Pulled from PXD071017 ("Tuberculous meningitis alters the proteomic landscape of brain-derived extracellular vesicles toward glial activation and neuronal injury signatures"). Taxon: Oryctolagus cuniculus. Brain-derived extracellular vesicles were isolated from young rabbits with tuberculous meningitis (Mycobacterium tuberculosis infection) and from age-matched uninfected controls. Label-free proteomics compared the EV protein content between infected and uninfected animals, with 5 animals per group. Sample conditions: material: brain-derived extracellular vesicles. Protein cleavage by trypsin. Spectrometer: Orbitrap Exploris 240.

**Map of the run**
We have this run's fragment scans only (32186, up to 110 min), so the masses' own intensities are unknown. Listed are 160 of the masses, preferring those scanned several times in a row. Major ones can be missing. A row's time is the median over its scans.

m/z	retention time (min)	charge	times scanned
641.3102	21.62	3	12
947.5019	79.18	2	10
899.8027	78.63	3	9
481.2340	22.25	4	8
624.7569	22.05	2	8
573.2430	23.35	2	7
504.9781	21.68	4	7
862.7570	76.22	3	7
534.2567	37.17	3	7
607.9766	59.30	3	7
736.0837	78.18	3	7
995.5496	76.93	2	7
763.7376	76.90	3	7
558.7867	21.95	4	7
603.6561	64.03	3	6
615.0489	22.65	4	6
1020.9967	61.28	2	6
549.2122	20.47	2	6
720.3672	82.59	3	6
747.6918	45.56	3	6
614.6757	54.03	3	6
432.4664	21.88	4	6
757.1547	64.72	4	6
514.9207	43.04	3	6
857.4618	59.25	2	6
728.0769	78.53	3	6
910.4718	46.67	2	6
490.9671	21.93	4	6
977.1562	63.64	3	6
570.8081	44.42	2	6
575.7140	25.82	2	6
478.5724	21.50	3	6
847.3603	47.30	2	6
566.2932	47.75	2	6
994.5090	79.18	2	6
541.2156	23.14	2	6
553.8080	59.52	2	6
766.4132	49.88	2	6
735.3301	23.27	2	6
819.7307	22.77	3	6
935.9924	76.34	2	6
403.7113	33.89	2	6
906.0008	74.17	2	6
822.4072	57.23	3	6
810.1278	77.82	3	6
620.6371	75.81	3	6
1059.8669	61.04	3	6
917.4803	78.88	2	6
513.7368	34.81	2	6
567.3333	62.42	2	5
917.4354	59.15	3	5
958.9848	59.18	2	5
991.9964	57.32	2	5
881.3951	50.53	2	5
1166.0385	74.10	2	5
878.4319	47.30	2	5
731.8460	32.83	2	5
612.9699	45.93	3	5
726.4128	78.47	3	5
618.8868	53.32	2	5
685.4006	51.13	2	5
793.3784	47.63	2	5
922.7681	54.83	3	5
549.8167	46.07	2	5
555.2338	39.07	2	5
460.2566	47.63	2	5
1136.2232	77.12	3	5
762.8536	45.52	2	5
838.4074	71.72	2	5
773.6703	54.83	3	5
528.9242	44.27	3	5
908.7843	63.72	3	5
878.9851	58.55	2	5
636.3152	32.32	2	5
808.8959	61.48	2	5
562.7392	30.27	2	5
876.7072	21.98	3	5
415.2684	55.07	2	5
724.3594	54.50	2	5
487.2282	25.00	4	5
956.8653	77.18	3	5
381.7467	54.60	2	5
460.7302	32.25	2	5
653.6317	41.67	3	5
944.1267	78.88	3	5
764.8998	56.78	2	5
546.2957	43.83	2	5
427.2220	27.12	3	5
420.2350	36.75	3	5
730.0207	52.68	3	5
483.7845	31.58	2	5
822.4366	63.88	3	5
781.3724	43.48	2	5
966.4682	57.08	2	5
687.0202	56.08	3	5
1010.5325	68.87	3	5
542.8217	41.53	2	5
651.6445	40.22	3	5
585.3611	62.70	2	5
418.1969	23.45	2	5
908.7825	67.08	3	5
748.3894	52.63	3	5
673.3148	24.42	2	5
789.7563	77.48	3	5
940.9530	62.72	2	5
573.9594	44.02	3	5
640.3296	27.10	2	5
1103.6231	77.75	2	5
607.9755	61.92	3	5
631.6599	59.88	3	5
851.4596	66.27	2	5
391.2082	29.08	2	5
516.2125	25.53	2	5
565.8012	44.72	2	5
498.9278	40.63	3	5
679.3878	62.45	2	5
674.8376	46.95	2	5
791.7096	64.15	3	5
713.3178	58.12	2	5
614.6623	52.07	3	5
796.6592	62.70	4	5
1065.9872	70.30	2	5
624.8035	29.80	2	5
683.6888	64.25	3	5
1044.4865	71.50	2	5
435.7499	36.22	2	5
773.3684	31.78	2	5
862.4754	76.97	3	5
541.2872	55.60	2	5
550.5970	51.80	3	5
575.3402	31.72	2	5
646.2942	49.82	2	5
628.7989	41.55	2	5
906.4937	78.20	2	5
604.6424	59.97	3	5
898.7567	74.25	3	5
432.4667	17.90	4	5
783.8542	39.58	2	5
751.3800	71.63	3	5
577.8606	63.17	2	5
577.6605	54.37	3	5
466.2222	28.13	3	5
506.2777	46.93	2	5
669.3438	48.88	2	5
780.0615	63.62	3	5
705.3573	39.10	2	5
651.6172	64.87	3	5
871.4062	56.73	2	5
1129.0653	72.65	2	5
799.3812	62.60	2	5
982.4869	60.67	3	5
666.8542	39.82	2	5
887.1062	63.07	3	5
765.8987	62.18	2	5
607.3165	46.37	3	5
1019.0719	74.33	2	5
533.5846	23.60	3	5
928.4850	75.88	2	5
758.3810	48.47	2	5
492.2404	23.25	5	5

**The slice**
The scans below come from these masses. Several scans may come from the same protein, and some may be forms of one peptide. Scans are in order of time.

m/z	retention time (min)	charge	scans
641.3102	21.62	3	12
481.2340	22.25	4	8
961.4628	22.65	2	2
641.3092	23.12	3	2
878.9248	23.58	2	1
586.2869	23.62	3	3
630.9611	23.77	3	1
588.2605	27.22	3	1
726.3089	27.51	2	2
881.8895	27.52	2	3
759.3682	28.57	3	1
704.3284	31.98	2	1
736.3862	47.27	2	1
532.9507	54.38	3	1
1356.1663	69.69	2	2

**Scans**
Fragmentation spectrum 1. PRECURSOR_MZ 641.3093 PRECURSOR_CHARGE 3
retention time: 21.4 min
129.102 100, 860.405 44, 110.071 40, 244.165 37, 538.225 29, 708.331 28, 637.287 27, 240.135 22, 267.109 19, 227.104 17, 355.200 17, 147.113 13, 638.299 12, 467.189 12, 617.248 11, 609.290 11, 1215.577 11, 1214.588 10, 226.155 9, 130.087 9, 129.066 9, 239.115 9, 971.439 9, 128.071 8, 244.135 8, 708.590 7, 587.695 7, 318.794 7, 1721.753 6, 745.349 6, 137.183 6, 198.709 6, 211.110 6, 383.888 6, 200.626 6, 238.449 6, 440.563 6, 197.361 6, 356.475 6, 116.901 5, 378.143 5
Ranked matches: {"HEEAAVAPEKPSSSEEPK": "probable"}
Protein: Myristoylated alanine-rich C-kinase substrate (MARCKS, G1SS79)
Assignments:
129.102 100 y1-H2O+, 860.405 44 y8+, 110.071 40 immonium H, 244.165 37 y2+, 538.225 29 b5+, 708.331 28 b7+, 637.287 27 n/a, 240.135 22 n/a, 267.109 19 b2+, 227.104 17 internal PE, 355.200 17 y3-H2O+, 147.113 13 y1+, 638.299 12 n/a, 467.189 12 b4+, 617.248 11 n/a, 609.290 11 n/a, 1215.577 11 n/a, 1214.588 10 y11+, 226.155 9 y2-H2O+, 130.087 9 y1-NH3+, 129.066 9 n/a, 239.115 9 a2+, 971.439 9 n/a, 128.071 8 n/a, 244.135 8 n/a, 708.590 7 n/a, 587.695 7 n/a, 318.794 7 n/a, 1721.753 6 n/a, 745.349 6 n/a, 137.183 6 n/a, 198.709 6 n/a, 211.110 6 n/a, 383.888 6 n/a, 200.626 6 n/a, 238.449 6 n/a, 440.563 6 n/a, 197.361 6 n/a, 356.475 6 n/a, 116.901 5 n/a, 378.143 5 b3-H2O+

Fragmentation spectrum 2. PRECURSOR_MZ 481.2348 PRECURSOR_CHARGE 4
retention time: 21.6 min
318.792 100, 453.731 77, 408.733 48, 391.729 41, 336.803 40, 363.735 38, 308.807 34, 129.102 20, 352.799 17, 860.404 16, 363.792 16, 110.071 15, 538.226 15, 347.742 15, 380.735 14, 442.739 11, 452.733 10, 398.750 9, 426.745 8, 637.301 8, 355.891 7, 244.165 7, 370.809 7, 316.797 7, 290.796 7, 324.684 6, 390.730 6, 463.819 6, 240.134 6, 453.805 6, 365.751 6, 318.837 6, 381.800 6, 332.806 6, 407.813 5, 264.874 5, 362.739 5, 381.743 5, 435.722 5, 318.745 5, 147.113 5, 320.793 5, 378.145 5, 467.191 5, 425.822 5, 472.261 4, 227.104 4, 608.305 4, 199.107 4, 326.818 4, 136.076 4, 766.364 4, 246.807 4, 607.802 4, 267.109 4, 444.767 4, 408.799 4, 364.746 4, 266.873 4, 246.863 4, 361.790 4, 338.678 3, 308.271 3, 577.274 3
The same neutral mass as scan 1, in a different charge state and at about the same time. Recurring here: scan 1's b2+, b4+, b5+, y1+, y2+ and y8+.
Ranked matches: {"HEEAAVAPEKPSSSEEPK": "probable"}
Protein: Myristoylated alanine-rich C-kinase substrate (MARCKS, G1SS79)
Assignments:
318.792 100 n/a, 453.731 77 n/a, 408.733 48 n/a, 391.729 41 n/a, 336.803 40 n/a, 363.735 38 n/a, 308.807 34 n/a, 129.102 20 y1-H2O+, 352.799 17 n/a, 860.404 16 y8+, 363.792 16 n/a, 110.071 15 immonium H, 538.226 15 b5+, 347.742 15 n/a, 380.735 14 n/a, 442.739 11 n/a, 452.733 10 n/a, 398.750 9 n/a, 426.745 8 n/a, 637.301 8 b6+, 355.891 7 n/a, 244.165 7 y2+, 370.809 7 n/a, 316.797 7 n/a, 290.796 7 n/a, 324.684 6 n/a, 390.730 6 n/a, 463.819 6 n/a, 240.134 6 n/a, 453.805 6 n/a, 365.751 6 n/a, 318.837 6 n/a, 381.800 6 n/a, 332.806 6 n/a, 407.813 5 n/a, 264.874 5 n/a, 362.739 5 n/a, 381.743 5 n/a, 435.722 5 n/a, 318.745 5 n/a, 147.113 5 y1+, 320.793 5 n/a, 378.145 5 b3-H2O+, 467.191 5 b4+, 425.822 5 n/a, 472.261 4 n/a, 227.104 4 n/a, 608.305 4 y11++ iso1, 199.107 4 n/a, 326.818 4 n/a, 136.076 4 n/a, 766.364 4 b15-H2O++, 246.807 4 n/a, 607.802 4 y11++, 267.109 4 b2+, 444.767 4 n/a, 408.799 4 n/a, 364.746 4 n/a, 266.873 4 n/a, 246.863 4 n/a, 361.790 4 n/a, 338.678 3 n/a, 308.271 3 n/a, 577.274 3 n/a

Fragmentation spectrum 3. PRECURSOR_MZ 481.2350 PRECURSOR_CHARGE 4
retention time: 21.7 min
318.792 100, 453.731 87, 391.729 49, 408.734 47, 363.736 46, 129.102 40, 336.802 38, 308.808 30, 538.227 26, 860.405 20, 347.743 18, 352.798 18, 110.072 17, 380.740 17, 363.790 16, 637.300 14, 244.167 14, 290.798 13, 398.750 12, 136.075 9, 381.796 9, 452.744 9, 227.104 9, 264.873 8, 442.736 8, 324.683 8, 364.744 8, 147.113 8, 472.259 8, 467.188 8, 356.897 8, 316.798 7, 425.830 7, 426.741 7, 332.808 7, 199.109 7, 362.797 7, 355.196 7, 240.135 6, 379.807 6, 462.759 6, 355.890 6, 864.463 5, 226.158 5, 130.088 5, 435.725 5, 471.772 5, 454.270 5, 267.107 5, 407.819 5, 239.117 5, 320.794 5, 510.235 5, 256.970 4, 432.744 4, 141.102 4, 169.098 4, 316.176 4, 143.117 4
Same precursor as scan 2 and at about the same time. Recurring here: scan 2's b2+, b4+, b5+, b6+, y1+, y2+ and y8+.
Ranked matches: {"HEEAAVAPEKPSSSEEPK": "probable"}
Protein: Myristoylated alanine-rich C-kinase substrate (MARCKS, G1SS79)
Assignments:
318.792 100 n/a, 453.731 87 n/a, 391.729 49 n/a, 408.734 47 n/a, 363.736 46 n/a, 129.102 40 y1-H2O+, 336.802 38 n/a, 308.808 30 n/a, 538.227 26 b5+, 860.405 20 y8+, 347.743 18 n/a, 352.798 18 n/a, 110.072 17 immonium H, 380.740 17 n/a, 363.790 16 n/a, 637.300 14 b6+, 244.167 14 y2+, 290.798 13 n/a, 398.750 12 n/a, 136.075 9 n/a, 381.796 9 n/a, 452.744 9 n/a, 227.104 9 n/a, 264.873 8 n/a, 442.736 8 n/a, 324.683 8 n/a, 364.744 8 n/a, 147.113 8 y1+, 472.259 8 n/a, 467.188 8 b4+, 356.897 8 n/a, 316.798 7 n/a, 425.830 7 n/a, 426.741 7 n/a, 332.808 7 n/a, 199.109 7 n/a, 362.797 7 n/a, 355.196 7 y3-H2O+, 240.135 6 n/a, 379.807 6 n/a, 462.759 6 n/a, 355.890 6 n/a, 864.463 5 n/a, 226.158 5 y2-H2O+, 130.088 5 y1-NH3+, 435.725 5 n/a, 471.772 5 n/a, 454.270 5 n/a, 267.107 5 b2+, 407.819 5 n/a, 239.117 5 a2+, 320.794 5 n/a, 510.235 5 a5+, 256.970 4 n/a, 432.744 4 n/a, 141.102 4 n/a, 169.098 4 n/a, 316.176 4 n/a, 143.117 4 n/a

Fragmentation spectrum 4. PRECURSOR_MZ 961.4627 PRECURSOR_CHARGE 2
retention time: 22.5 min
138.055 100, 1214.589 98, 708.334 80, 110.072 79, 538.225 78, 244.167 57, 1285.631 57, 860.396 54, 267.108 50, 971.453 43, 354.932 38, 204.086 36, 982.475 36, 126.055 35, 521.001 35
The same neutral mass as scan 3, at another charge. Recurring here: that scan's b2+, b5+, y2+ and y8+.
Ranked matches: {"HEEAAVAPEKPSSSEEPK": "probable"}
Protein: Myristoylated alanine-rich C-kinase substrate (MARCKS, G1SS79)
Assignments:
138.055 100 n/a, 1214.589 98 y11+, 708.334 80 b7+, 110.072 79 immonium H, 538.225 78 b5+, 244.167 57 y2+, 1285.631 57 y12+, 860.396 54 y8+, 267.108 50 b2+, 971.453 43 y9-NH3+, 354.932 38 n/a, 204.086 36 n/a, 982.475 36 n/a, 126.055 35 n/a, 521.001 35 n/a

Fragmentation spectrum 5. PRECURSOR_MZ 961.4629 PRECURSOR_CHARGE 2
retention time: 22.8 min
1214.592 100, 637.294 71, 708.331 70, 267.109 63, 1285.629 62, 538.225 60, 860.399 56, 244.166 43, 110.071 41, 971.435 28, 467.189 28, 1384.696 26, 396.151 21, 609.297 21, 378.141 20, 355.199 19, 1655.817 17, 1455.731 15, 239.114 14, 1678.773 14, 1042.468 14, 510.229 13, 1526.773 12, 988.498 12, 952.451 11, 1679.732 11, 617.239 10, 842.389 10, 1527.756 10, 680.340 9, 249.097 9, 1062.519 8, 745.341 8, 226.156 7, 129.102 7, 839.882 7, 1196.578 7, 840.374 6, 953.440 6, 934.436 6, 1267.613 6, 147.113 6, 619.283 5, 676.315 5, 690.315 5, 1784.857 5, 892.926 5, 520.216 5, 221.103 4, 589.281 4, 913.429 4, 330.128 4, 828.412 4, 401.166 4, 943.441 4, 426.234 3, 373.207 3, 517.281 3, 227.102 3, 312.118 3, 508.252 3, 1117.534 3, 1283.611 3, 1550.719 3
The same neutral mass as scan 3, in a different charge state. The peaks in common include scan 3's b2+, b4+, b5+, b6+, y1+, y2+ and y8+.
Ranked matches: {"HEEAAVAPEKPSSSEEPK": "confident"}
Protein: Myristoylated alanine-rich C-kinase substrate (MARCKS, G1SS79)
Assignments:
1214.592 100 y11+, 637.294 71 b6+, 708.331 70 b7+, 267.109 63 b2+, 1285.629 62 y12+, 538.225 60 b5+, 860.399 56 y8+, 244.166 43 y2+, 110.071 41 immonium H, 971.435 28 n/a, 467.189 28 b4+, 1384.696 26 y13+, 396.151 21 b3+, 609.297 21 a6+, 378.141 20 b3-H2O+, 355.199 19 y3-H2O+, 1655.817 17 y16+, 1455.731 15 y14+, 239.114 14 a2+, 1678.773 14 n/a, 1042.468 14 n/a, 510.229 13 a5+, 1526.773 12 y15+, 988.498 12 y9+, 952.451 11 precursor-H2O++, 1679.732 11 n/a, 617.239 10 internal PSSSEE, 842.389 10 y8-H2O+, 1527.756 10 n/a, 680.340 9 a7+, 249.097 9 b2-H2O+, 1062.519 8 b10+, 745.341 8 y7-H2O+, 226.156 7 y2-H2O+, 129.102 7 y1-H2O+, 839.882 7 b16++, 1196.578 7 y11-H2O+, 840.374 6 n/a, 953.440 6 n/a, 934.436 6 n/a, 1267.613 6 y12-H2O+, 147.113 6 y1+, 619.283 5 b6-H2O+, 676.315 5 y6+, 690.315 5 b7-H2O+, 1784.857 5 y17+, 892.926 5 y17++, 520.216 5 b5-H2O+, 221.103 4 n/a, 589.281 4 y5+, 913.429 4 n/a, 330.128 4 internal EEA, 828.412 4 y16++, 401.166 4 internal EEAA, 943.441 4 n/a, 426.234 3 internal APEK, 373.207 3 y3+, 517.281 3 n/a, 227.102 3 internal PE, 312.118 3 internal EEA-H2O, 508.252 3 n/a, 1117.534 3 y10+, 1283.611 3 n/a, 1550.719 3 n/a

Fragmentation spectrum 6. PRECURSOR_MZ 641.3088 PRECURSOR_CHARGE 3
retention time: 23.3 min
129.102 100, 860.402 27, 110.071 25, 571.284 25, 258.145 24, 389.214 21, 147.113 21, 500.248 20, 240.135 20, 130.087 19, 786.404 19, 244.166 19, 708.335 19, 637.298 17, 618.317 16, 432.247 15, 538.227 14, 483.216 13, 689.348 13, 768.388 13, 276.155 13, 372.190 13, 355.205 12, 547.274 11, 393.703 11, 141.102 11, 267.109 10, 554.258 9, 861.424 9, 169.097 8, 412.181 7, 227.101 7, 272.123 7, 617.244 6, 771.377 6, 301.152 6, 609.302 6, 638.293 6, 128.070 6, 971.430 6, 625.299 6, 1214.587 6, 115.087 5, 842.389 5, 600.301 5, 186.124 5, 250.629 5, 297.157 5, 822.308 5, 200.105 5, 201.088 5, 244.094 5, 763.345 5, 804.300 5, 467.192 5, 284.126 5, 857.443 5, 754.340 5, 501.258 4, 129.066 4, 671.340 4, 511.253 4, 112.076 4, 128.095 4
Same precursor as scan 1, but 2 min later. Recurring here: that scan's b2+, b4+, b5+, b7+, y1+, y2+, y8+ and y11+.
Ranked matches: {"HEEAAVAPEKPSSSEEPK": "confident"}
Protein: Myristoylated alanine-rich C-kinase substrate (MARCKS, G1SS79)
Assignments:
129.102 100 y1-H2O+, 860.402 27 y8+, 110.071 25 immonium H, 571.284 25 b11-H2O++, 258.145 24 n/a, 389.214 21 n/a, 147.113 21 y1+, 500.248 20 n/a, 240.135 20 n/a, 130.087 19 y1-NH3+, 786.404 19 n/a, 244.166 19 y2+, 708.335 19 b7+, 637.298 17 b6+, 618.317 16 n/a, 432.247 15 n/a, 538.227 14 b5+, 483.216 13 n/a, 689.348 13 n/a, 768.388 13 n/a, 276.155 13 n/a, 372.190 13 n/a, 355.205 12 n/a, 547.274 11 n/a, 393.703 11 n/a, 141.102 11 n/a, 267.109 10 b2+, 554.258 9 n/a, 861.424 9 n/a, 169.097 8 n/a, 412.181 7 n/a, 227.101 7 n/a, 272.123 7 internal EAA, 617.244 6 internal PSSSEE, 771.377 6 n/a, 301.152 6 n/a, 609.302 6 a6+, 638.293 6 n/a, 128.070 6 n/a, 971.430 6 n/a, 625.299 6 n/a, 1214.587 6 y11+, 115.087 5 n/a, 842.389 5 y8-H2O+, 600.301 5 n/a, 186.124 5 n/a, 250.629 5 n/a, 297.157 5 n/a, 822.308 5 n/a, 200.105 5 n/a, 201.088 5 n/a, 244.094 5 n/a, 763.345 5 y7+, 804.300 5 n/a, 467.192 5 b4+, 284.126 5 n/a, 857.443 5 n/a, 754.340 5 n/a, 501.258 4 n/a, 129.066 4 n/a, 671.340 4 n/a, 511.253 4 n/a, 112.076 4 n/a, 128.095 4 n/a

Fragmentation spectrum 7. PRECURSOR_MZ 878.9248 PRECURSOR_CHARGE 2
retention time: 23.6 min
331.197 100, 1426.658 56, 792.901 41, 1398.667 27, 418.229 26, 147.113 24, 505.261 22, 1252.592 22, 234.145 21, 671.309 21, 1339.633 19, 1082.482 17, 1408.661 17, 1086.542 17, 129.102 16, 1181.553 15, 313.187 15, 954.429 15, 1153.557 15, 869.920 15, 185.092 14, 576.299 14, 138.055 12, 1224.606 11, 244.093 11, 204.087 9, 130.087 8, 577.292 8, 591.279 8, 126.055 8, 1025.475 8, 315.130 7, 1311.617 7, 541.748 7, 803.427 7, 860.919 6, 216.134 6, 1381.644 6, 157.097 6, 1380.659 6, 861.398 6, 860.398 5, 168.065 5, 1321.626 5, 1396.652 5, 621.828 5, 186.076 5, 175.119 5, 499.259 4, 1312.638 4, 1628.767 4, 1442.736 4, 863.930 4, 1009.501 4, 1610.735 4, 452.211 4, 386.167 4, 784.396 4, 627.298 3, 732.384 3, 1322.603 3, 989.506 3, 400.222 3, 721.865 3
Ranked matches: {"GDAAAERPGEAGVASSPSK": "confident"}
Protein: Myristoylated alanine-rich C-kinase substrate (MARCKS, G1SS79)
Assignments:
331.197 100 y3+, 1426.658 56 b16+, 792.901 41 y17++, 1398.667 27 a16+, 418.229 26 y4+, 147.113 24 y1+, 505.261 22 y5+, 1252.592 22 b14+, 234.145 21 y2+, 671.309 21 b7+, 1339.633 19 b15+, 1082.482 17 b12+, 1408.661 17 b16-H2O+, 1086.542 17 y12+, 129.102 16 y1-H2O+, 1181.553 15 b13+, 313.187 15 y3-H2O+, 954.429 15 b10+, 1153.557 15 a13+, 869.920 15 precursor-H2O++, 185.092 14 internal SP, 576.299 14 y6+, 138.055 12 n/a, 1224.606 11 n/a, 244.093 11 b3+, 204.087 9 n/a, 130.087 8 y1-NH3+, 577.292 8 n/a, 591.279 8 b13++, 126.055 8 n/a, 1025.475 8 b11+, 315.130 7 b4+, 1311.617 7 n/a, 541.748 7 b12++, 803.427 7 y9+, 860.919 6 n/a, 216.134 6 y2-H2O+, 1381.644 6 n/a, 157.097 6 internal GV, 1380.659 6 n/a, 861.398 6 n/a, 860.398 5 n/a, 168.065 5 n/a, 1321.626 5 b15-H2O+, 1396.652 5 n/a, 621.828 5 y13++, 186.076 5 n/a, 175.119 5 n/a, 499.259 4 n/a, 1312.638 4 n/a, 1628.767 4 n/a, 1442.736 4 y15+, 863.930 4 n/a, 1009.501 4 n/a, 1610.735 4 b18+, 452.211 4 n/a, 386.167 4 b5+, 784.396 4 y17-NH3++, 627.298 3 n/a, 732.384 3 y8+, 1322.603 3 b15-NH3+, 989.506 3 n/a, 400.222 3 y4-H2O+, 721.865 3 y15++

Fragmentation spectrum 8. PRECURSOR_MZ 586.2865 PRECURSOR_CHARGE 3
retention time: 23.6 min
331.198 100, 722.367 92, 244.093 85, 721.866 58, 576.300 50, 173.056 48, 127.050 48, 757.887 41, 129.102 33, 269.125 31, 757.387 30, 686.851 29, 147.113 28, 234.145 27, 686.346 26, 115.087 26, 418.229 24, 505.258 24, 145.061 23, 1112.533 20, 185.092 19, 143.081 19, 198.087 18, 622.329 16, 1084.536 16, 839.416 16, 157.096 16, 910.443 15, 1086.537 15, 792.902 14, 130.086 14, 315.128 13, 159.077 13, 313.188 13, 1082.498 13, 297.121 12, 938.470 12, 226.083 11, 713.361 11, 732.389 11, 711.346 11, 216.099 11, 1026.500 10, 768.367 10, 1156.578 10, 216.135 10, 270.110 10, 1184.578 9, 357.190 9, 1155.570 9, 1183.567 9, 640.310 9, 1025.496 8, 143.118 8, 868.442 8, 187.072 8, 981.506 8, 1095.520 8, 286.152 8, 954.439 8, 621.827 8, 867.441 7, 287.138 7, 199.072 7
The same neutral mass as scan 7, at another charge and at about the same time. Recurring here: scan 7's y4+, y5+, y6+, y8+, y12+, y13++, y15++ and y17++.
Ranked matches: {"GDAAAERPGEAGVASSPSK": "confident"}
Protein: Myristoylated alanine-rich C-kinase substrate (MARCKS, G1SS79)
Assignments:
331.198 100 y3+, 722.367 92 y15++ iso1, 244.093 85 b3+, 721.866 58 y15++, 576.300 50 y6+, 173.056 48 b2+, 127.050 48 n/a, 757.887 41 y16++ iso1, 129.102 33 y1-H2O+, 269.125 31 n/a, 757.387 30 y16++, 686.851 29 y14++ iso1, 147.113 28 y1+, 234.145 27 y2+, 686.346 26 y14++, 115.087 26 internal AA-CO, 418.229 24 y4+, 505.258 24 y5+, 145.061 23 a2+, 1112.533 20 n/a, 185.092 19 internal SP, 143.081 19 internal AA, 198.087 18 n/a, 622.329 16 n/a, 1084.536 16 n/a, 839.416 16 n/a, 157.096 16 y3-H2O++, 910.443 15 n/a, 1086.537 15 y12+, 792.902 14 y17++, 130.086 14 y1-NH3+, 315.128 13 b4+, 159.077 13 internal AS, 313.188 13 y3-H2O+, 1082.498 13 n/a, 297.121 12 b4-H2O+, 938.470 12 n/a, 226.083 11 b3-H2O+, 713.361 11 n/a, 732.389 11 y8+, 711.346 11 n/a, 216.099 11 a3+, 1026.500 10 n/a, 768.367 10 b8+, 1156.578 10 n/a, 216.135 10 y2-H2O+, 270.110 10 n/a, 1184.578 9 n/a, 357.190 9 internal AER, 1155.570 9 n/a, 1183.567 9 n/a, 640.310 9 n/a, 1025.496 8 n/a, 143.118 8 n/a, 868.442 8 n/a, 187.072 8 internal DA, 981.506 8 n/a, 1095.520 8 n/a, 286.152 8 internal ER, 954.439 8 n/a, 621.827 8 y13++, 867.441 7 n/a, 287.138 7 a4+, 199.072 7 n/a

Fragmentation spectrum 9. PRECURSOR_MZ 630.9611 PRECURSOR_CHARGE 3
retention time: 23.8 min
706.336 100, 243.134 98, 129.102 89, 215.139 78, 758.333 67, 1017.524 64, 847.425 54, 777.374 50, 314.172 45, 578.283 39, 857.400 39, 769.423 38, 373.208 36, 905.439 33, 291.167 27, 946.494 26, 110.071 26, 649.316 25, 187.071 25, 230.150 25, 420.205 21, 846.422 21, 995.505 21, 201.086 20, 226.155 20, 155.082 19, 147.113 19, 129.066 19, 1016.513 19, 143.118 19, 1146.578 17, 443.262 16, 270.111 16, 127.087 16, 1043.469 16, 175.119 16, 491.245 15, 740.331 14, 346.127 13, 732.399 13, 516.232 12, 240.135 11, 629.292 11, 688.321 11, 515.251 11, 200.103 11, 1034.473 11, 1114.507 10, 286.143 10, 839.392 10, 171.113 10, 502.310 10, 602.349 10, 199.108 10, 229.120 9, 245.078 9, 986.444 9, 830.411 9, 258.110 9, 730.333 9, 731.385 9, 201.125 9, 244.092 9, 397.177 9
Ranked matches: {"KEAGEGGEVEGAAGASAEGSK": "confident"}
Protein: Myristoylated alanine-rich C-kinase substrate (MARCKS, G1SS79)
Assignments:
706.336 100 y8+, 243.134 98 n/a, 129.102 89 y1-H2O+, 215.139 78 n/a, 758.333 67 b8+, 1017.524 64 n/a, 847.425 54 n/a, 777.374 50 y9+, 314.172 45 n/a, 578.283 39 y6+, 857.400 39 b9+, 769.423 38 n/a, 373.208 36 n/a, 905.439 33 y11+, 291.167 27 y3+, 946.494 26 n/a, 110.071 26 n/a, 649.316 25 y7+, 187.071 25 n/a, 230.150 25 a2+, 420.205 21 y4+, 846.422 21 n/a, 995.505 21 n/a, 201.086 20 n/a, 226.155 20 n/a, 155.082 19 n/a, 147.113 19 y1+, 129.066 19 n/a, 1016.513 19 n/a, 143.118 19 n/a, 1146.578 17 n/a, 443.262 16 n/a, 270.111 16 n/a, 127.087 16 n/a, 1043.469 16 b11+, 175.119 16 n/a, 491.245 15 y5+, 740.331 14 b8-H2O+, 346.127 13 n/a, 732.399 13 n/a, 516.232 12 n/a, 240.135 11 b2-H2O+, 629.292 11 b7+, 688.321 11 y8-H2O+, 515.251 11 b5+, 200.103 11 internal GAA, 1034.473 11 y12+, 1114.507 10 b12+, 286.143 10 n/a, 839.392 10 b9-H2O+, 171.113 10 n/a, 502.310 10 n/a, 602.349 10 n/a, 199.108 10 n/a, 229.120 9 n/a, 245.078 9 n/a, 986.444 9 b10+, 830.411 9 y10-H2O+, 258.110 9 internal EAG, 730.333 9 a8+, 731.385 9 n/a, 201.125 9 n/a, 244.092 9 internal GEG, 397.177 9 n/a

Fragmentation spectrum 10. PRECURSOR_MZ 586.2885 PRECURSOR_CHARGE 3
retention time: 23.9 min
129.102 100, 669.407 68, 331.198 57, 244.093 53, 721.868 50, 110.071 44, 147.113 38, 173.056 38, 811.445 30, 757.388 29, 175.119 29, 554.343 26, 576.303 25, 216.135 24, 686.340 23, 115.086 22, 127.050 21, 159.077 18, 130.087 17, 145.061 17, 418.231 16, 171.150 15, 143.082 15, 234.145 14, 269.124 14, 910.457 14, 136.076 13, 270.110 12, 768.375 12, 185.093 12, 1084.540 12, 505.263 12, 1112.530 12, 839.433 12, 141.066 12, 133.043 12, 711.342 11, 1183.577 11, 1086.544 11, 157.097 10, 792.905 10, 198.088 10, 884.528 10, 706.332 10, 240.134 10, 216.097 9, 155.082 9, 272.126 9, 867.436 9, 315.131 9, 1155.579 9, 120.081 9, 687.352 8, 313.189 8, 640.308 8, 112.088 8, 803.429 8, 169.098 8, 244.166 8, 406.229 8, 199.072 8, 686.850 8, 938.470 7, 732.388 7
The same precursor as scan 8 and at about the same time. Recurring here: scan 8's y4+, y5+, y6+, y8+, y12+, y15++, y16++ and y17++.
Ranked matches: {"GDAAAERPGEAGVASSPSK": "confident"}
Protein: Myristoylated alanine-rich C-kinase substrate (MARCKS, G1SS79)
Assignments:
129.102 100 y1-H2O+, 669.407 68 n/a, 331.198 57 y3+, 244.093 53 b3+, 721.868 50 y15++, 110.071 44 n/a, 147.113 38 y1+, 173.056 38 b2+, 811.445 30 n/a, 757.388 29 y16++, 175.119 29 n/a, 554.343 26 n/a, 576.303 25 y6+, 216.135 24 y2-H2O+, 686.340 23 n/a, 115.086 22 internal AA-CO, 127.050 21 n/a, 159.077 18 internal AS, 130.087 17 y1-NH3+, 145.061 17 a2+, 418.231 16 y4+, 171.150 15 n/a, 143.082 15 internal AA, 234.145 14 y2+, 269.124 14 n/a, 910.457 14 n/a, 136.076 13 n/a, 270.110 12 n/a, 768.375 12 n/a, 185.093 12 internal SP, 1084.540 12 n/a, 505.263 12 y5+, 1112.530 12 n/a, 839.433 12 n/a, 141.066 12 internal AS-H2O, 133.043 12 n/a, 711.342 11 n/a, 1183.577 11 n/a, 1086.544 11 y12+, 157.097 10 y3-H2O++, 792.905 10 y17++, 198.088 10 n/a, 884.528 10 n/a, 706.332 10 n/a, 240.134 10 n/a, 216.097 9 a3+, 155.082 9 internal PG, 272.126 9 internal AAE, 867.436 9 n/a, 315.131 9 b4+, 1155.579 9 n/a, 120.081 9 n/a, 687.352 8 n/a, 313.189 8 y3-H2O+, 640.308 8 n/a, 112.088 8 immonium R-NH3, 803.429 8 y9+, 169.098 8 n/a, 244.166 8 n/a, 406.229 8 n/a, 199.072 8 n/a, 686.850 8 n/a, 938.470 7 n/a, 732.388 7 y8+

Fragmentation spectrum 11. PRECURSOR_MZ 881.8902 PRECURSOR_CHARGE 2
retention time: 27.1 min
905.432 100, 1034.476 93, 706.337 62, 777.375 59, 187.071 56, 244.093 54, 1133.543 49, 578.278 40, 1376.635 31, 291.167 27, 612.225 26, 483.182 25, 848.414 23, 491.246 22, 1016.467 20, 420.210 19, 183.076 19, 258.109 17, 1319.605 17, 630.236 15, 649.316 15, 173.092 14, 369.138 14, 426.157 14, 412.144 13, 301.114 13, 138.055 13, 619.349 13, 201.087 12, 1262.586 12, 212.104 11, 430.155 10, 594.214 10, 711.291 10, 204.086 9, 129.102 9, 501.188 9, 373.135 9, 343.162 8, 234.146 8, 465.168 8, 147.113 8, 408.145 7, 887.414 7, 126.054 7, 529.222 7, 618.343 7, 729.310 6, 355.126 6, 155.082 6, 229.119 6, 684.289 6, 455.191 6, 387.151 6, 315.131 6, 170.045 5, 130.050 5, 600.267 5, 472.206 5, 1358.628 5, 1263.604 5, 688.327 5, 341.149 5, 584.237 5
Compared with scan 9, this peptide measures about 128.10 Da lighter. Shared peaks include scan 9's y4+, y5+, y6+, y7+, y8+, y9+, y11+ and y12+. Shifted by that mass: scan 9's b5+ to 387.151 (b4+ here), b8+ to 630.236 (b7+ here), b9+ to 729.310 (b8+ here).
Ranked matches: {"EAGEGGEVEGAAGASAEGSK": "confident"}
Protein: Myristoylated alanine-rich C-kinase substrate (MARCKS, G1SS79)
Assignments:
905.432 100 y11+, 1034.476 93 y12+, 706.337 62 y8+, 777.375 59 y9+, 187.071 56 internal GE, 244.093 54 internal GEG, 1133.543 49 y13+, 578.278 40 y6+, 1376.635 31 y16+, 291.167 27 y3+, 612.225 26 b7-H2O+, 483.182 25 b6-H2O+, 848.414 23 y10+, 491.246 22 y5+, 1016.467 20 y12-H2O+, 420.210 19 y4+, 183.076 19 b2-H2O+, 258.109 17 b3+, 1319.605 17 y15+, 630.236 15 b7+, 649.316 15 y7+, 173.092 14 a2+, 369.138 14 b4-H2O+, 426.157 14 n/a, 412.144 13 n/a, 301.114 13 internal GEGG, 138.055 13 n/a, 619.349 13 n/a, 201.087 12 b2+, 1262.586 12 y14+, 212.104 11 n/a, 430.155 10 n/a, 594.214 10 n/a, 711.291 10 b8-H2O+, 204.086 9 n/a, 129.102 9 y1-H2O+, 501.188 9 n/a, 373.135 9 internal EGGE, 343.162 8 internal GGEV, 234.146 8 y2+, 465.168 8 n/a, 147.113 8 y1+, 408.145 7 n/a, 887.414 7 y11-H2O+, 126.054 7 n/a, 529.222 7 n/a, 618.343 7 n/a, 729.310 6 b8+, 355.126 6 n/a, 155.082 6 n/a, 229.119 6 internal EV, 684.289 6 n/a, 455.191 6 n/a, 387.151 6 b4+, 315.131 6 internal AGEG, 170.045 5 n/a, 130.050 5 n/a, 600.267 5 n/a, 472.206 5 n/a, 1358.628 5 y16-H2O+, 1263.604 5 n/a, 688.327 5 y8-H2O+, 341.149 5 n/a, 584.237 5 n/a

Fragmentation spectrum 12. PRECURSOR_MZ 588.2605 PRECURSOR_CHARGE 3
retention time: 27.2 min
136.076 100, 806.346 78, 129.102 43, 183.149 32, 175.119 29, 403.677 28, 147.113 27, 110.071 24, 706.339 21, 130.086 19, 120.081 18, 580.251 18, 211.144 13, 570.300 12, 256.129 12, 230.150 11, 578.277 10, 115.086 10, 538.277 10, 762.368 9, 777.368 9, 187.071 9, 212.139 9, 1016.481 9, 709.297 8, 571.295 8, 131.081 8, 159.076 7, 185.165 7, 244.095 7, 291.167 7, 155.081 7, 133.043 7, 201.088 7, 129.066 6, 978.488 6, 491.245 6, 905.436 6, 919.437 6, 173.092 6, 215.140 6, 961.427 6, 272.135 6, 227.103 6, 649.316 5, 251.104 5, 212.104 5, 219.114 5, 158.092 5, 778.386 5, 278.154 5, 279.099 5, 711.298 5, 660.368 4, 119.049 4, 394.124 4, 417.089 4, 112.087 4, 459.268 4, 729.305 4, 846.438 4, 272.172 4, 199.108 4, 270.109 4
Same neutral mass as scan 11, in a different charge state and at about the same time. Shared peaks include scan 11's y1+, y3+, y5+, y6+, y7+, y8+, y9+ and y11+.
Ranked matches: {"EAGEGGEVEGAAGASAEGSK": "confident"}
Protein: Myristoylated alanine-rich C-kinase substrate (MARCKS, G1SS79)
Assignments:
136.076 100 n/a, 806.346 78 n/a, 129.102 43 y1-H2O+, 183.149 32 n/a, 175.119 29 n/a, 403.677 28 n/a, 147.113 27 y1+, 110.071 24 n/a, 706.339 21 y8+, 130.086 19 y1-NH3+, 120.081 18 n/a, 580.251 18 n/a, 211.144 13 n/a, 570.300 12 n/a, 256.129 12 n/a, 230.150 11 n/a, 578.277 10 y6+, 115.086 10 n/a, 538.277 10 n/a, 762.368 9 n/a, 777.368 9 y9+, 187.071 9 n/a, 212.139 9 n/a, 1016.481 9 n/a, 709.297 8 n/a, 571.295 8 n/a, 131.081 8 n/a, 159.076 7 n/a, 185.165 7 n/a, 244.095 7 n/a, 291.167 7 y3+, 155.081 7 n/a, 133.043 7 n/a, 201.088 7 b2+, 129.066 6 n/a, 978.488 6 n/a, 491.245 6 y5+, 905.436 6 y11+, 919.437 6 n/a, 173.092 6 a2+, 215.140 6 n/a, 961.427 6 n/a, 272.135 6 n/a, 227.103 6 n/a, 649.316 5 y7+, 251.104 5 n/a, 212.104 5 n/a, 219.114 5 n/a, 158.092 5 n/a, 778.386 5 n/a, 278.154 5 n/a, 279.099 5 n/a, 711.298 5 b8-H2O+, 660.368 4 n/a, 119.049 4 n/a, 394.124 4 n/a, 417.089 4 n/a, 112.087 4 n/a, 459.268 4 n/a, 729.305 4 b8+, 846.438 4 n/a, 272.172 4 n/a, 199.108 4 n/a, 270.109 4 n/a

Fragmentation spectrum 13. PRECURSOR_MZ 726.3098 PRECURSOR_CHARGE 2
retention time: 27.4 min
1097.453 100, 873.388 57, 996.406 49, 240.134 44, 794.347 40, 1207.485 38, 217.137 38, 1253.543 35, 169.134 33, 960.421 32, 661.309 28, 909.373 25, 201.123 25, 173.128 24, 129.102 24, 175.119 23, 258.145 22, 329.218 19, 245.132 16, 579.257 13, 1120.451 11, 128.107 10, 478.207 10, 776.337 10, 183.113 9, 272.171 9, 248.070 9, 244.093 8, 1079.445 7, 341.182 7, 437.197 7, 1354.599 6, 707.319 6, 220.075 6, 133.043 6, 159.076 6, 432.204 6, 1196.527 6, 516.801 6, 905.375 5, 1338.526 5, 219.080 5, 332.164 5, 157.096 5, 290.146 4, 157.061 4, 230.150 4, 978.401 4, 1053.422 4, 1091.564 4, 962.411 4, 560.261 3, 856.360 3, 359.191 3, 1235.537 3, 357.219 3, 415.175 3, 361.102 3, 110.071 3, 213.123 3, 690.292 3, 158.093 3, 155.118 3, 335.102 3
Ranked matches: {"IMSC(cam)SPDTQC(cam)PR": "confident"}
Protein: (E3-independent) E2 ubiquitin-conjugating enzyme (UBE2O, G1U3G0)
Assignments:
1097.453 100 n/a, 873.388 57 y7+, 996.406 49 n/a, 240.134 44 n/a, 794.347 40 n/a, 1207.485 38 y10+, 217.137 38 a2+, 1253.543 35 n/a, 169.134 33 n/a, 960.421 32 y8+, 661.309 28 y5+, 909.373 25 n/a, 201.123 25 n/a, 173.128 24 n/a, 129.102 24 n/a, 175.119 23 y1+, 258.145 22 n/a, 329.218 19 n/a, 245.132 16 b2+, 579.257 13 n/a, 1120.451 11 y9+, 128.107 10 n/a, 478.207 10 n/a, 776.337 10 y6+, 183.113 9 n/a, 272.171 9 y2+, 248.070 9 n/a, 244.093 8 n/a, 1079.445 7 n/a, 341.182 7 n/a, 437.197 7 y7++, 1354.599 6 n/a, 707.319 6 n/a, 220.075 6 n/a, 133.043 6 immonium C(cam), 159.076 6 n/a, 432.204 6 y3+, 1196.527 6 n/a, 516.801 6 n/a, 905.375 5 n/a, 1338.526 5 y11+, 219.080 5 n/a, 332.164 5 b3+, 157.096 5 n/a, 290.146 4 n/a, 157.061 4 n/a, 230.150 4 n/a, 978.401 4 n/a, 1053.422 4 n/a, 1091.564 4 n/a, 962.411 4 n/a, 560.261 3 y4+, 856.360 3 y7-NH3+, 359.191 3 n/a, 1235.537 3 n/a, 357.219 3 n/a, 415.175 3 y3-NH3+, 361.102 3 n/a, 110.071 3 n/a, 213.123 3 n/a, 690.292 3 n/a, 158.093 3 y1-NH3+, 155.118 3 n/a, 335.102 3 internal SC(cam)S

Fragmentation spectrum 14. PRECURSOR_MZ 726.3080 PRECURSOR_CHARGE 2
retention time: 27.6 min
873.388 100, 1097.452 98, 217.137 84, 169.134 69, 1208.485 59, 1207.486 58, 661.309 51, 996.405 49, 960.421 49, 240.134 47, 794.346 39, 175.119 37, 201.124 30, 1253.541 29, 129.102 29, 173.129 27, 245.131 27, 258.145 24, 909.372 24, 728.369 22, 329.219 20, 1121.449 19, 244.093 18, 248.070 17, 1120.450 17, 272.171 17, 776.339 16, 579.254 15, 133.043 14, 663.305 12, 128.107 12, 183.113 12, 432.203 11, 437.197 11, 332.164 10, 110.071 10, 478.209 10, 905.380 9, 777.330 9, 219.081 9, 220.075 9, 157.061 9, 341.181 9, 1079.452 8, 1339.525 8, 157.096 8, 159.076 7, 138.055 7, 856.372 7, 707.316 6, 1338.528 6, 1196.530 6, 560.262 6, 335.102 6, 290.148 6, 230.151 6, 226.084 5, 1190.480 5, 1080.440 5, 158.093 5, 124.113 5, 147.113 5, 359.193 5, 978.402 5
The same precursor as scan 13 and at about the same time. Recurring here: scan 13's y5+, y6+, y7+, y7++, y8+, y9+, y10+ and y11+.
Ranked matches: {"IMSC(cam)SPDTQC(cam)PR": "confident"}
Protein: (E3-independent) E2 ubiquitin-conjugating enzyme (UBE2O, G1U3G0)
Assignments:
873.388 100 y7+, 1097.452 98 n/a, 217.137 84 a2+, 169.134 69 n/a, 1208.485 59 y10+ iso1, 1207.486 58 y10+, 661.309 51 y5+, 996.405 49 n/a, 960.421 49 y8+, 240.134 47 n/a, 794.346 39 n/a, 175.119 37 y1+, 201.124 30 n/a, 1253.541 29 n/a, 129.102 29 n/a, 173.129 27 n/a, 245.131 27 b2+, 258.145 24 n/a, 909.372 24 n/a, 728.369 22 n/a, 329.219 20 n/a, 1121.449 19 y9+ iso1, 244.093 18 n/a, 248.070 17 n/a, 1120.450 17 y9+, 272.171 17 y2+, 776.339 16 y6+, 579.254 15 n/a, 133.043 14 immonium C(cam), 663.305 12 n/a, 128.107 12 n/a, 183.113 12 n/a, 432.203 11 y3+, 437.197 11 y7++, 332.164 10 b3+, 110.071 10 n/a, 478.209 10 n/a, 905.380 9 n/a, 777.330 9 n/a, 219.081 9 n/a, 220.075 9 n/a, 157.061 9 n/a, 341.181 9 n/a, 1079.452 8 n/a, 1339.525 8 y11+ iso1, 157.096 8 n/a, 159.076 7 n/a, 138.055 7 n/a, 856.372 7 n/a, 707.316 6 n/a, 1338.528 6 y11+, 1196.530 6 n/a, 560.262 6 y4+, 335.102 6 internal SC(cam)S, 290.148 6 n/a, 230.151 6 n/a, 226.084 5 n/a, 1190.480 5 n/a, 1080.440 5 n/a, 158.093 5 y1-NH3+, 124.113 5 n/a, 147.113 5 n/a, 359.193 5 n/a, 978.402 5 n/a

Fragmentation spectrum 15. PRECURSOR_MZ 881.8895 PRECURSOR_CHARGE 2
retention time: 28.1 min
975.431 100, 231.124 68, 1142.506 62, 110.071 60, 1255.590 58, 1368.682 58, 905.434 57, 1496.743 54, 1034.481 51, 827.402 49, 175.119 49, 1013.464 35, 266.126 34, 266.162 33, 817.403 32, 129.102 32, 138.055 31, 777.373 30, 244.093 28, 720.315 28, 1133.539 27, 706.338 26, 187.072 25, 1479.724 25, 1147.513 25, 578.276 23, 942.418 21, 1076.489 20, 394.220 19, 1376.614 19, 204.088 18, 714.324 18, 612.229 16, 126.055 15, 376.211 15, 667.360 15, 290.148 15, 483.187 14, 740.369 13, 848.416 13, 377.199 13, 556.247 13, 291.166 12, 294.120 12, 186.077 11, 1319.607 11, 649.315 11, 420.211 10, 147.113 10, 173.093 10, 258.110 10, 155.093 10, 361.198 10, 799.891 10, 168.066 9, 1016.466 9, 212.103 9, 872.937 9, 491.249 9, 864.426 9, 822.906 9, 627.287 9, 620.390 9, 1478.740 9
Same precursor as scan 11. Recurring here: scan 11's y8+, y9+, y10+, y11+, y12+, y13+, y15+ and y16+.
Ranked matches: {"EAGEGGEVEGAAGASAEGSK": "confident"}
Protein: Myristoylated alanine-rich C-kinase substrate (MARCKS, G1SS79)
Assignments:
975.431 100 n/a, 231.124 68 n/a, 1142.506 62 n/a, 110.071 60 n/a, 1255.590 58 n/a, 1368.682 58 n/a, 905.434 57 y11+, 1496.743 54 n/a, 1034.481 51 y12+, 827.402 49 n/a, 175.119 49 n/a, 1013.464 35 n/a, 266.126 34 n/a, 266.162 33 n/a, 817.403 32 n/a, 129.102 32 y1-H2O+, 138.055 31 n/a, 777.373 30 y9+, 244.093 28 internal GEG, 720.315 28 n/a, 1133.539 27 y13+, 706.338 26 y8+, 187.072 25 n/a, 1479.724 25 n/a, 1147.513 25 n/a, 578.276 23 y6+, 942.418 21 n/a, 1076.489 20 n/a, 394.220 19 n/a, 1376.614 19 y16+, 204.088 18 n/a, 714.324 18 n/a, 612.229 16 b7-H2O+, 126.055 15 n/a, 376.211 15 n/a, 667.360 15 n/a, 290.148 15 n/a, 483.187 14 b6-H2O+, 740.369 13 n/a, 848.416 13 y10+, 377.199 13 n/a, 556.247 13 n/a, 291.166 12 y3+, 294.120 12 n/a, 186.077 11 n/a, 1319.607 11 y15+, 649.315 11 y7+, 420.211 10 y4+, 147.113 10 y1+, 173.093 10 a2+, 258.110 10 b3+, 155.093 10 n/a, 361.198 10 n/a, 799.891 10 n/a, 168.066 9 n/a, 1016.466 9 y12-H2O+, 212.103 9 n/a, 872.937 9 n/a, 491.249 9 y5+, 864.426 9 n/a, 822.906 9 n/a, 627.287 9 n/a, 620.390 9 n/a, 1478.740 9 n/a
Probable second peptide in the scan: KHQLLEADISAHEDR [z=2] - 175.119 is y1+, 266.162 is b2+, 290.148 is y2+, 394.220 is b3+, 556.247 is y4+, 620.390 is b5+, 627.287 is y5+, 827.402 is y7+, 1013.464 is y9+, 1142.506 is y10+, 1255.590 is y11+, 1368.682 is y12+, 1496.743 is y13+

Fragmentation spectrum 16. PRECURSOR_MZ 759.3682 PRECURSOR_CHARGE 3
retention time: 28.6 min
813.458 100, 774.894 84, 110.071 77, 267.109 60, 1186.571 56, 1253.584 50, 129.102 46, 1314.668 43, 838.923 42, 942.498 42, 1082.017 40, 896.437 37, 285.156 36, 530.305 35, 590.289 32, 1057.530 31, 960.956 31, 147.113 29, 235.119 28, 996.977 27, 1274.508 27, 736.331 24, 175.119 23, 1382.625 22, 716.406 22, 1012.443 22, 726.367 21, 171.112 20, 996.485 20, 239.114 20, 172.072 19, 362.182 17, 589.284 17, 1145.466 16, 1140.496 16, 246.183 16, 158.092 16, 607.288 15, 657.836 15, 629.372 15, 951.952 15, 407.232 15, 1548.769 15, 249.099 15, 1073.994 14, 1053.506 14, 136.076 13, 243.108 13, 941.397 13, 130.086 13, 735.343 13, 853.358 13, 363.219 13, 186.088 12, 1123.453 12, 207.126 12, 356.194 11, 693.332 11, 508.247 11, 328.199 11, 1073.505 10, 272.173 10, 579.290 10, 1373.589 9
Ranked matches: {"IGNAEDGAPHKEDEPSVGQVAR": "confident"}
Protein: (E3-independent) E2 ubiquitin-conjugating enzyme (UBE2O, G1U3G0)
Assignments:
813.458 100 y8+, 774.894 84 y14++, 110.071 77 immonium H, 267.109 60 n/a, 1186.571 56 y11+, 1253.584 50 n/a, 129.102 46 n/a, 1314.668 43 y12+, 838.923 42 y16++, 942.498 42 y9+, 1082.017 40 y21++, 896.437 37 y17++, 285.156 36 b3+, 530.305 35 y5+, 590.289 32 n/a, 1057.530 31 y10+, 960.956 31 y18++, 147.113 29 n/a, 235.119 28 internal PH, 996.977 27 n/a, 1274.508 27 n/a, 736.331 24 internal PHKEDE, 175.119 23 y1+, 1382.625 22 n/a, 716.406 22 y7+, 1012.443 22 n/a, 726.367 21 y13++, 171.112 20 b2+, 996.485 20 y19++, 239.114 20 n/a, 172.072 19 internal GN, 362.182 17 n/a, 589.284 17 n/a, 1145.466 16 n/a, 1140.496 16 n/a, 246.183 16 n/a, 158.092 16 y1-NH3+, 607.288 15 internal PHKED, 657.836 15 y12++, 629.372 15 y6+, 951.952 15 y18-H2O++, 407.232 15 y8++, 1548.769 15 y14+, 249.099 15 n/a, 1073.994 14 n/a, 1053.506 14 y20++, 136.076 13 n/a, 243.108 13 internal GNA, 941.397 13 n/a, 130.086 13 n/a, 735.343 13 n/a, 853.358 13 n/a, 363.219 13 n/a, 186.088 12 internal NA, 1123.453 12 n/a, 207.126 12 internal PH-CO, 356.194 11 b4+, 693.332 11 n/a, 508.247 11 n/a, 328.199 11 y3-NH3+, 1073.505 10 b11-NH3+, 272.173 10 n/a, 579.290 10 n/a, 1373.589 9 n/a

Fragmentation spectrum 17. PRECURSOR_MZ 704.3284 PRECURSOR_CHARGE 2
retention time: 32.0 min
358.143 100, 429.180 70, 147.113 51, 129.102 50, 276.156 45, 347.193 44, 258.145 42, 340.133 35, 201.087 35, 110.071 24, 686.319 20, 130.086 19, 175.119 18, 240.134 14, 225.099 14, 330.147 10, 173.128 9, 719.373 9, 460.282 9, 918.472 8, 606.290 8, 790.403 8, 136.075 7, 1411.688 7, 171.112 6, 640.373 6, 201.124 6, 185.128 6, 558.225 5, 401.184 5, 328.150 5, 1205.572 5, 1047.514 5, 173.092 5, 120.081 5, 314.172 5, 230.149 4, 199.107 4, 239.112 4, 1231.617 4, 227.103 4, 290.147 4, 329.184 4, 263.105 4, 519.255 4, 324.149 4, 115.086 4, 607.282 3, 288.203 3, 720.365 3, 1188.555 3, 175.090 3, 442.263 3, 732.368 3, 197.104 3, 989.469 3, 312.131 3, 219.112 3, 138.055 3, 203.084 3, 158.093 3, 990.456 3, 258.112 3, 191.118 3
Ranked matches: {"MAGTEQALSSAGER": "probable"}
Protein: Laminin subunit beta 2 (LAMB2, G1SN83)
Assignments:
358.143 100 n/a, 429.180 70 n/a, 147.113 51 n/a, 129.102 50 n/a, 276.156 45 n/a, 347.193 44 n/a, 258.145 42 n/a, 340.133 35 n/a, 201.087 35 n/a, 110.071 24 n/a, 686.319 20 n/a, 130.086 19 n/a, 175.119 18 y1+, 240.134 14 n/a, 225.099 14 n/a, 330.147 10 n/a, 173.128 9 n/a, 719.373 9 y7+, 460.282 9 n/a, 918.472 8 y9+, 606.290 8 y6+, 790.403 8 y8+, 136.075 7 n/a, 1411.688 7 n/a, 171.112 6 n/a, 640.373 6 n/a, 201.124 6 n/a, 185.128 6 n/a, 558.225 5 n/a, 401.184 5 n/a, 328.150 5 n/a, 1205.572 5 y12+, 1047.514 5 y10+, 173.092 5 n/a, 120.081 5 n/a, 314.172 5 n/a, 230.149 4 n/a, 199.107 4 n/a, 239.112 4 n/a, 1231.617 4 n/a, 227.103 4 n/a, 290.147 4 n/a, 329.184 4 n/a, 263.105 4 n/a, 519.255 4 y5+, 324.149 4 n/a, 115.086 4 n/a, 607.282 3 n/a, 288.203 3 n/a, 720.365 3 n/a, 1188.555 3 y12-NH3+, 175.090 3 a2+, 442.263 3 n/a, 732.368 3 n/a, 197.104 3 n/a, 989.469 3 n/a, 312.131 3 n/a, 219.112 3 n/a, 138.055 3 n/a, 203.084 3 b2+, 158.093 3 y1-NH3+, 990.456 3 n/a, 258.112 3 n/a, 191.118 3 n/a

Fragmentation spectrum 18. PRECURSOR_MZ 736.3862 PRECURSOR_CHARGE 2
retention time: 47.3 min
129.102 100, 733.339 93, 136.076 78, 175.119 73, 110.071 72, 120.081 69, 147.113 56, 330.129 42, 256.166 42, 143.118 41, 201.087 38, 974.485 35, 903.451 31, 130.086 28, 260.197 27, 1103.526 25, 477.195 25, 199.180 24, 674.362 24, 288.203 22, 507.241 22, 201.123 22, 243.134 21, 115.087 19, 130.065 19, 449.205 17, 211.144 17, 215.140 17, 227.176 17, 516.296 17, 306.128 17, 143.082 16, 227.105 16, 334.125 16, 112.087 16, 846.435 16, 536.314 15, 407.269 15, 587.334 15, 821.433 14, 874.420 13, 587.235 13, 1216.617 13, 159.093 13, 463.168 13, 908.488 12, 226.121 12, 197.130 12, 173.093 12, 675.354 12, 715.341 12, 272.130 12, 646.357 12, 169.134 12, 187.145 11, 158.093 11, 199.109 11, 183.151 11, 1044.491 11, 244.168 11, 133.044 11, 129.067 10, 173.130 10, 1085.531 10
Ranked matches: {"AALLEAGLPESTGDK": "confident"}
Protein: (E3-independent) E2 ubiquitin-conjugating enzyme (UBE2O, G1U3G0)
Assignments:
129.102 100 y1-H2O+, 733.339 93 y7+, 136.076 78 n/a, 175.119 73 n/a, 110.071 72 n/a, 120.081 69 n/a, 147.113 56 y1+, 330.129 42 n/a, 256.166 42 b3+, 143.118 41 n/a, 201.087 38 n/a, 974.485 35 y10+, 903.451 31 y9+, 130.086 28 y1-NH3+, 260.197 27 n/a, 1103.526 25 y11+, 477.195 25 n/a, 199.180 24 n/a, 674.362 24 n/a, 288.203 22 n/a, 507.241 22 y5+, 201.123 22 n/a, 243.134 21 n/a, 115.087 19 a2+, 130.065 19 n/a, 449.205 17 n/a, 211.144 17 n/a, 215.140 17 n/a, 227.176 17 n/a, 516.296 17 n/a, 306.128 17 n/a, 143.082 16 b2+, 227.105 16 n/a, 334.125 16 n/a, 112.087 16 n/a, 846.435 16 y8+, 536.314 15 n/a, 407.269 15 n/a, 587.334 15 n/a, 821.433 14 n/a, 874.420 13 n/a, 587.235 13 internal PESTGD, 1216.617 13 y12+, 159.093 13 n/a, 463.168 13 n/a, 908.488 12 n/a, 226.121 12 n/a, 197.130 12 n/a, 173.093 12 n/a, 675.354 12 n/a, 715.341 12 n/a, 272.130 12 n/a, 646.357 12 n/a, 169.134 12 n/a, 187.145 11 n/a, 158.093 11 n/a, 199.109 11 n/a, 183.151 11 n/a, 1044.491 11 n/a, 244.168 11 n/a, 133.044 11 n/a, 129.067 10 n/a, 173.130 10 n/a, 1085.531 10 y11-H2O+

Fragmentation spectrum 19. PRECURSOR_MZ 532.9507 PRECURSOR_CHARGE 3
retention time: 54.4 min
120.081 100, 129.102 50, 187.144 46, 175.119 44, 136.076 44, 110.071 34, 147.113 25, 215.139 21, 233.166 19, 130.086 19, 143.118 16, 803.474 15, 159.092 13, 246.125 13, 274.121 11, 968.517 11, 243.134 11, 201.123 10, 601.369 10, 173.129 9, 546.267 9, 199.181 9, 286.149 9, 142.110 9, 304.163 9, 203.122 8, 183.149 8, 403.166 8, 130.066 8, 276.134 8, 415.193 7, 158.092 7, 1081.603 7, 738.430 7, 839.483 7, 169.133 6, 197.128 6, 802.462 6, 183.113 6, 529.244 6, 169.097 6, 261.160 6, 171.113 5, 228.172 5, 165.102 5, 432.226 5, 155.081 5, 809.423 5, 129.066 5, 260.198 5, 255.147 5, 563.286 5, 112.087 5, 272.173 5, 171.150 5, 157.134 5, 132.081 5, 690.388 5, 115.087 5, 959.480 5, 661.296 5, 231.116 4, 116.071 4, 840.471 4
Ranked matches: {"IESWLETHALLER": "confident"}
Protein: (E3-independent) E2 ubiquitin-conjugating enzyme (UBE2O, G1U3G0)
Assignments:
120.081 100 n/a, 129.102 50 n/a, 187.144 46 n/a, 175.119 44 y1+, 136.076 44 n/a, 110.071 34 immonium H, 147.113 25 n/a, 215.139 21 a2+, 233.166 19 n/a, 130.086 19 n/a, 143.118 16 n/a, 803.474 15 n/a, 159.092 13 immonium W, 246.125 13 n/a, 274.121 11 n/a, 968.517 11 y8+, 243.134 11 b2+, 201.123 10 n/a, 601.369 10 y5+, 173.129 9 n/a, 546.267 9 n/a, 199.181 9 n/a, 286.149 9 y2-H2O+, 142.110 9 n/a, 304.163 9 y2+, 203.122 8 n/a, 183.149 8 n/a, 403.166 8 internal ESW, 130.066 8 n/a, 276.134 8 n/a, 415.193 7 n/a, 158.092 7 y1-NH3+, 1081.603 7 y9+, 738.430 7 y6+, 839.483 7 y7+, 169.133 6 n/a, 197.128 6 n/a, 802.462 6 n/a, 183.113 6 n/a, 529.244 6 n/a, 169.097 6 n/a, 261.160 6 n/a, 171.113 5 n/a, 228.172 5 n/a, 165.102 5 n/a, 432.226 5 n/a, 155.081 5 n/a, 809.423 5 n/a, 129.066 5 n/a, 260.198 5 n/a, 255.147 5 n/a, 563.286 5 n/a, 112.087 5 immonium R-NH3, 272.173 5 n/a, 171.150 5 n/a, 157.134 5 n/a, 132.081 5 n/a, 690.388 5 n/a, 115.087 5 n/a, 959.480 5 n/a, 661.296 5 n/a, 231.116 4 n/a, 116.071 4 n/a, 840.471 4 n/a

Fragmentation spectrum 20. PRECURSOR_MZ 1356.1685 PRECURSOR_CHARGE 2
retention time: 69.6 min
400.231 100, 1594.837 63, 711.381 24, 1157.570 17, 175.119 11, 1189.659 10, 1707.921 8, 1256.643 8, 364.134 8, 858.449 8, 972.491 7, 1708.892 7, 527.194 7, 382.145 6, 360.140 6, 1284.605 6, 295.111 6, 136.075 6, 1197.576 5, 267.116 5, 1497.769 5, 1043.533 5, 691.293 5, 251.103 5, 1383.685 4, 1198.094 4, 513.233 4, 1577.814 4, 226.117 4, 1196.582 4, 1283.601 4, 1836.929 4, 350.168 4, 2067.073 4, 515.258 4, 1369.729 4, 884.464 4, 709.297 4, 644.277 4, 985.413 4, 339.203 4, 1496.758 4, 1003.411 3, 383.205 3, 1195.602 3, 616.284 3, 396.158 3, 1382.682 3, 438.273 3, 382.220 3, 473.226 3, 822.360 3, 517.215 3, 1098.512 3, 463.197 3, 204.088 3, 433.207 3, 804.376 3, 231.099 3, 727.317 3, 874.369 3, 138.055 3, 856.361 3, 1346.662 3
Ranked matches: unassigned

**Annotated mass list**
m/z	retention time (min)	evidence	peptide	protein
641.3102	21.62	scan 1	HEEAAVAPEKPSSSEEPK	MARCKS
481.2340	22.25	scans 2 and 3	HEEAAVAPEKPSSSEEPK	MARCKS
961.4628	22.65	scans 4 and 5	HEEAAVAPEKPSSSEEPK	MARCKS
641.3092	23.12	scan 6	HEEAAVAPEKPSSSEEPK	MARCKS
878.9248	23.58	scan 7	GDAAAERPGEAGVASSPSK	MARCKS
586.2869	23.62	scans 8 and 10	GDAAAERPGEAGVASSPSK	MARCKS
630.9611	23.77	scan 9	KEAGEGGEVEGAAGASAEGSK	MARCKS
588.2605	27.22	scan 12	EAGEGGEVEGAAGASAEGSK	MARCKS
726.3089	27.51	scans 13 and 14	IMSC(cam)SPDTQC(cam)PR	UBE2O
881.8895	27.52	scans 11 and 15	EAGEGGEVEGAAGASAEGSK	MARCKS
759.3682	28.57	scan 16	IGNAEDGAPHKEDEPSVGQVAR	UBE2O
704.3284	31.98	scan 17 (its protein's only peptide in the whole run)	MAGTEQALSSAGER	LAMB2 (rests on one peptide)
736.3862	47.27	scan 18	AALLEAGLPESTGDK	UBE2O
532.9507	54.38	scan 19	IESWLETHALLER	UBE2O
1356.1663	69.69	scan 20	unassigned	-

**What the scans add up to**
- Scans 1, 2, 3, 4, 5, 6, 7, 8, 9, 10, 11, 12 and 15: 4 peptides of Myristoylated alanine-rich C-kinase substrate (MARCKS, G1SS79). These scans cover residues 12-30, 175-195 and 241-258 of its 333 residues.
- Scans 13, 14, 16, 18 and 19: 4 peptides of (E3-independent) E2 ubiquitin-conjugating enzyme (UBE2O, G1U3G0). These scans cover residues 558-569, 823-844, 1296-1308 and 1432-1446 of its 1446 residues.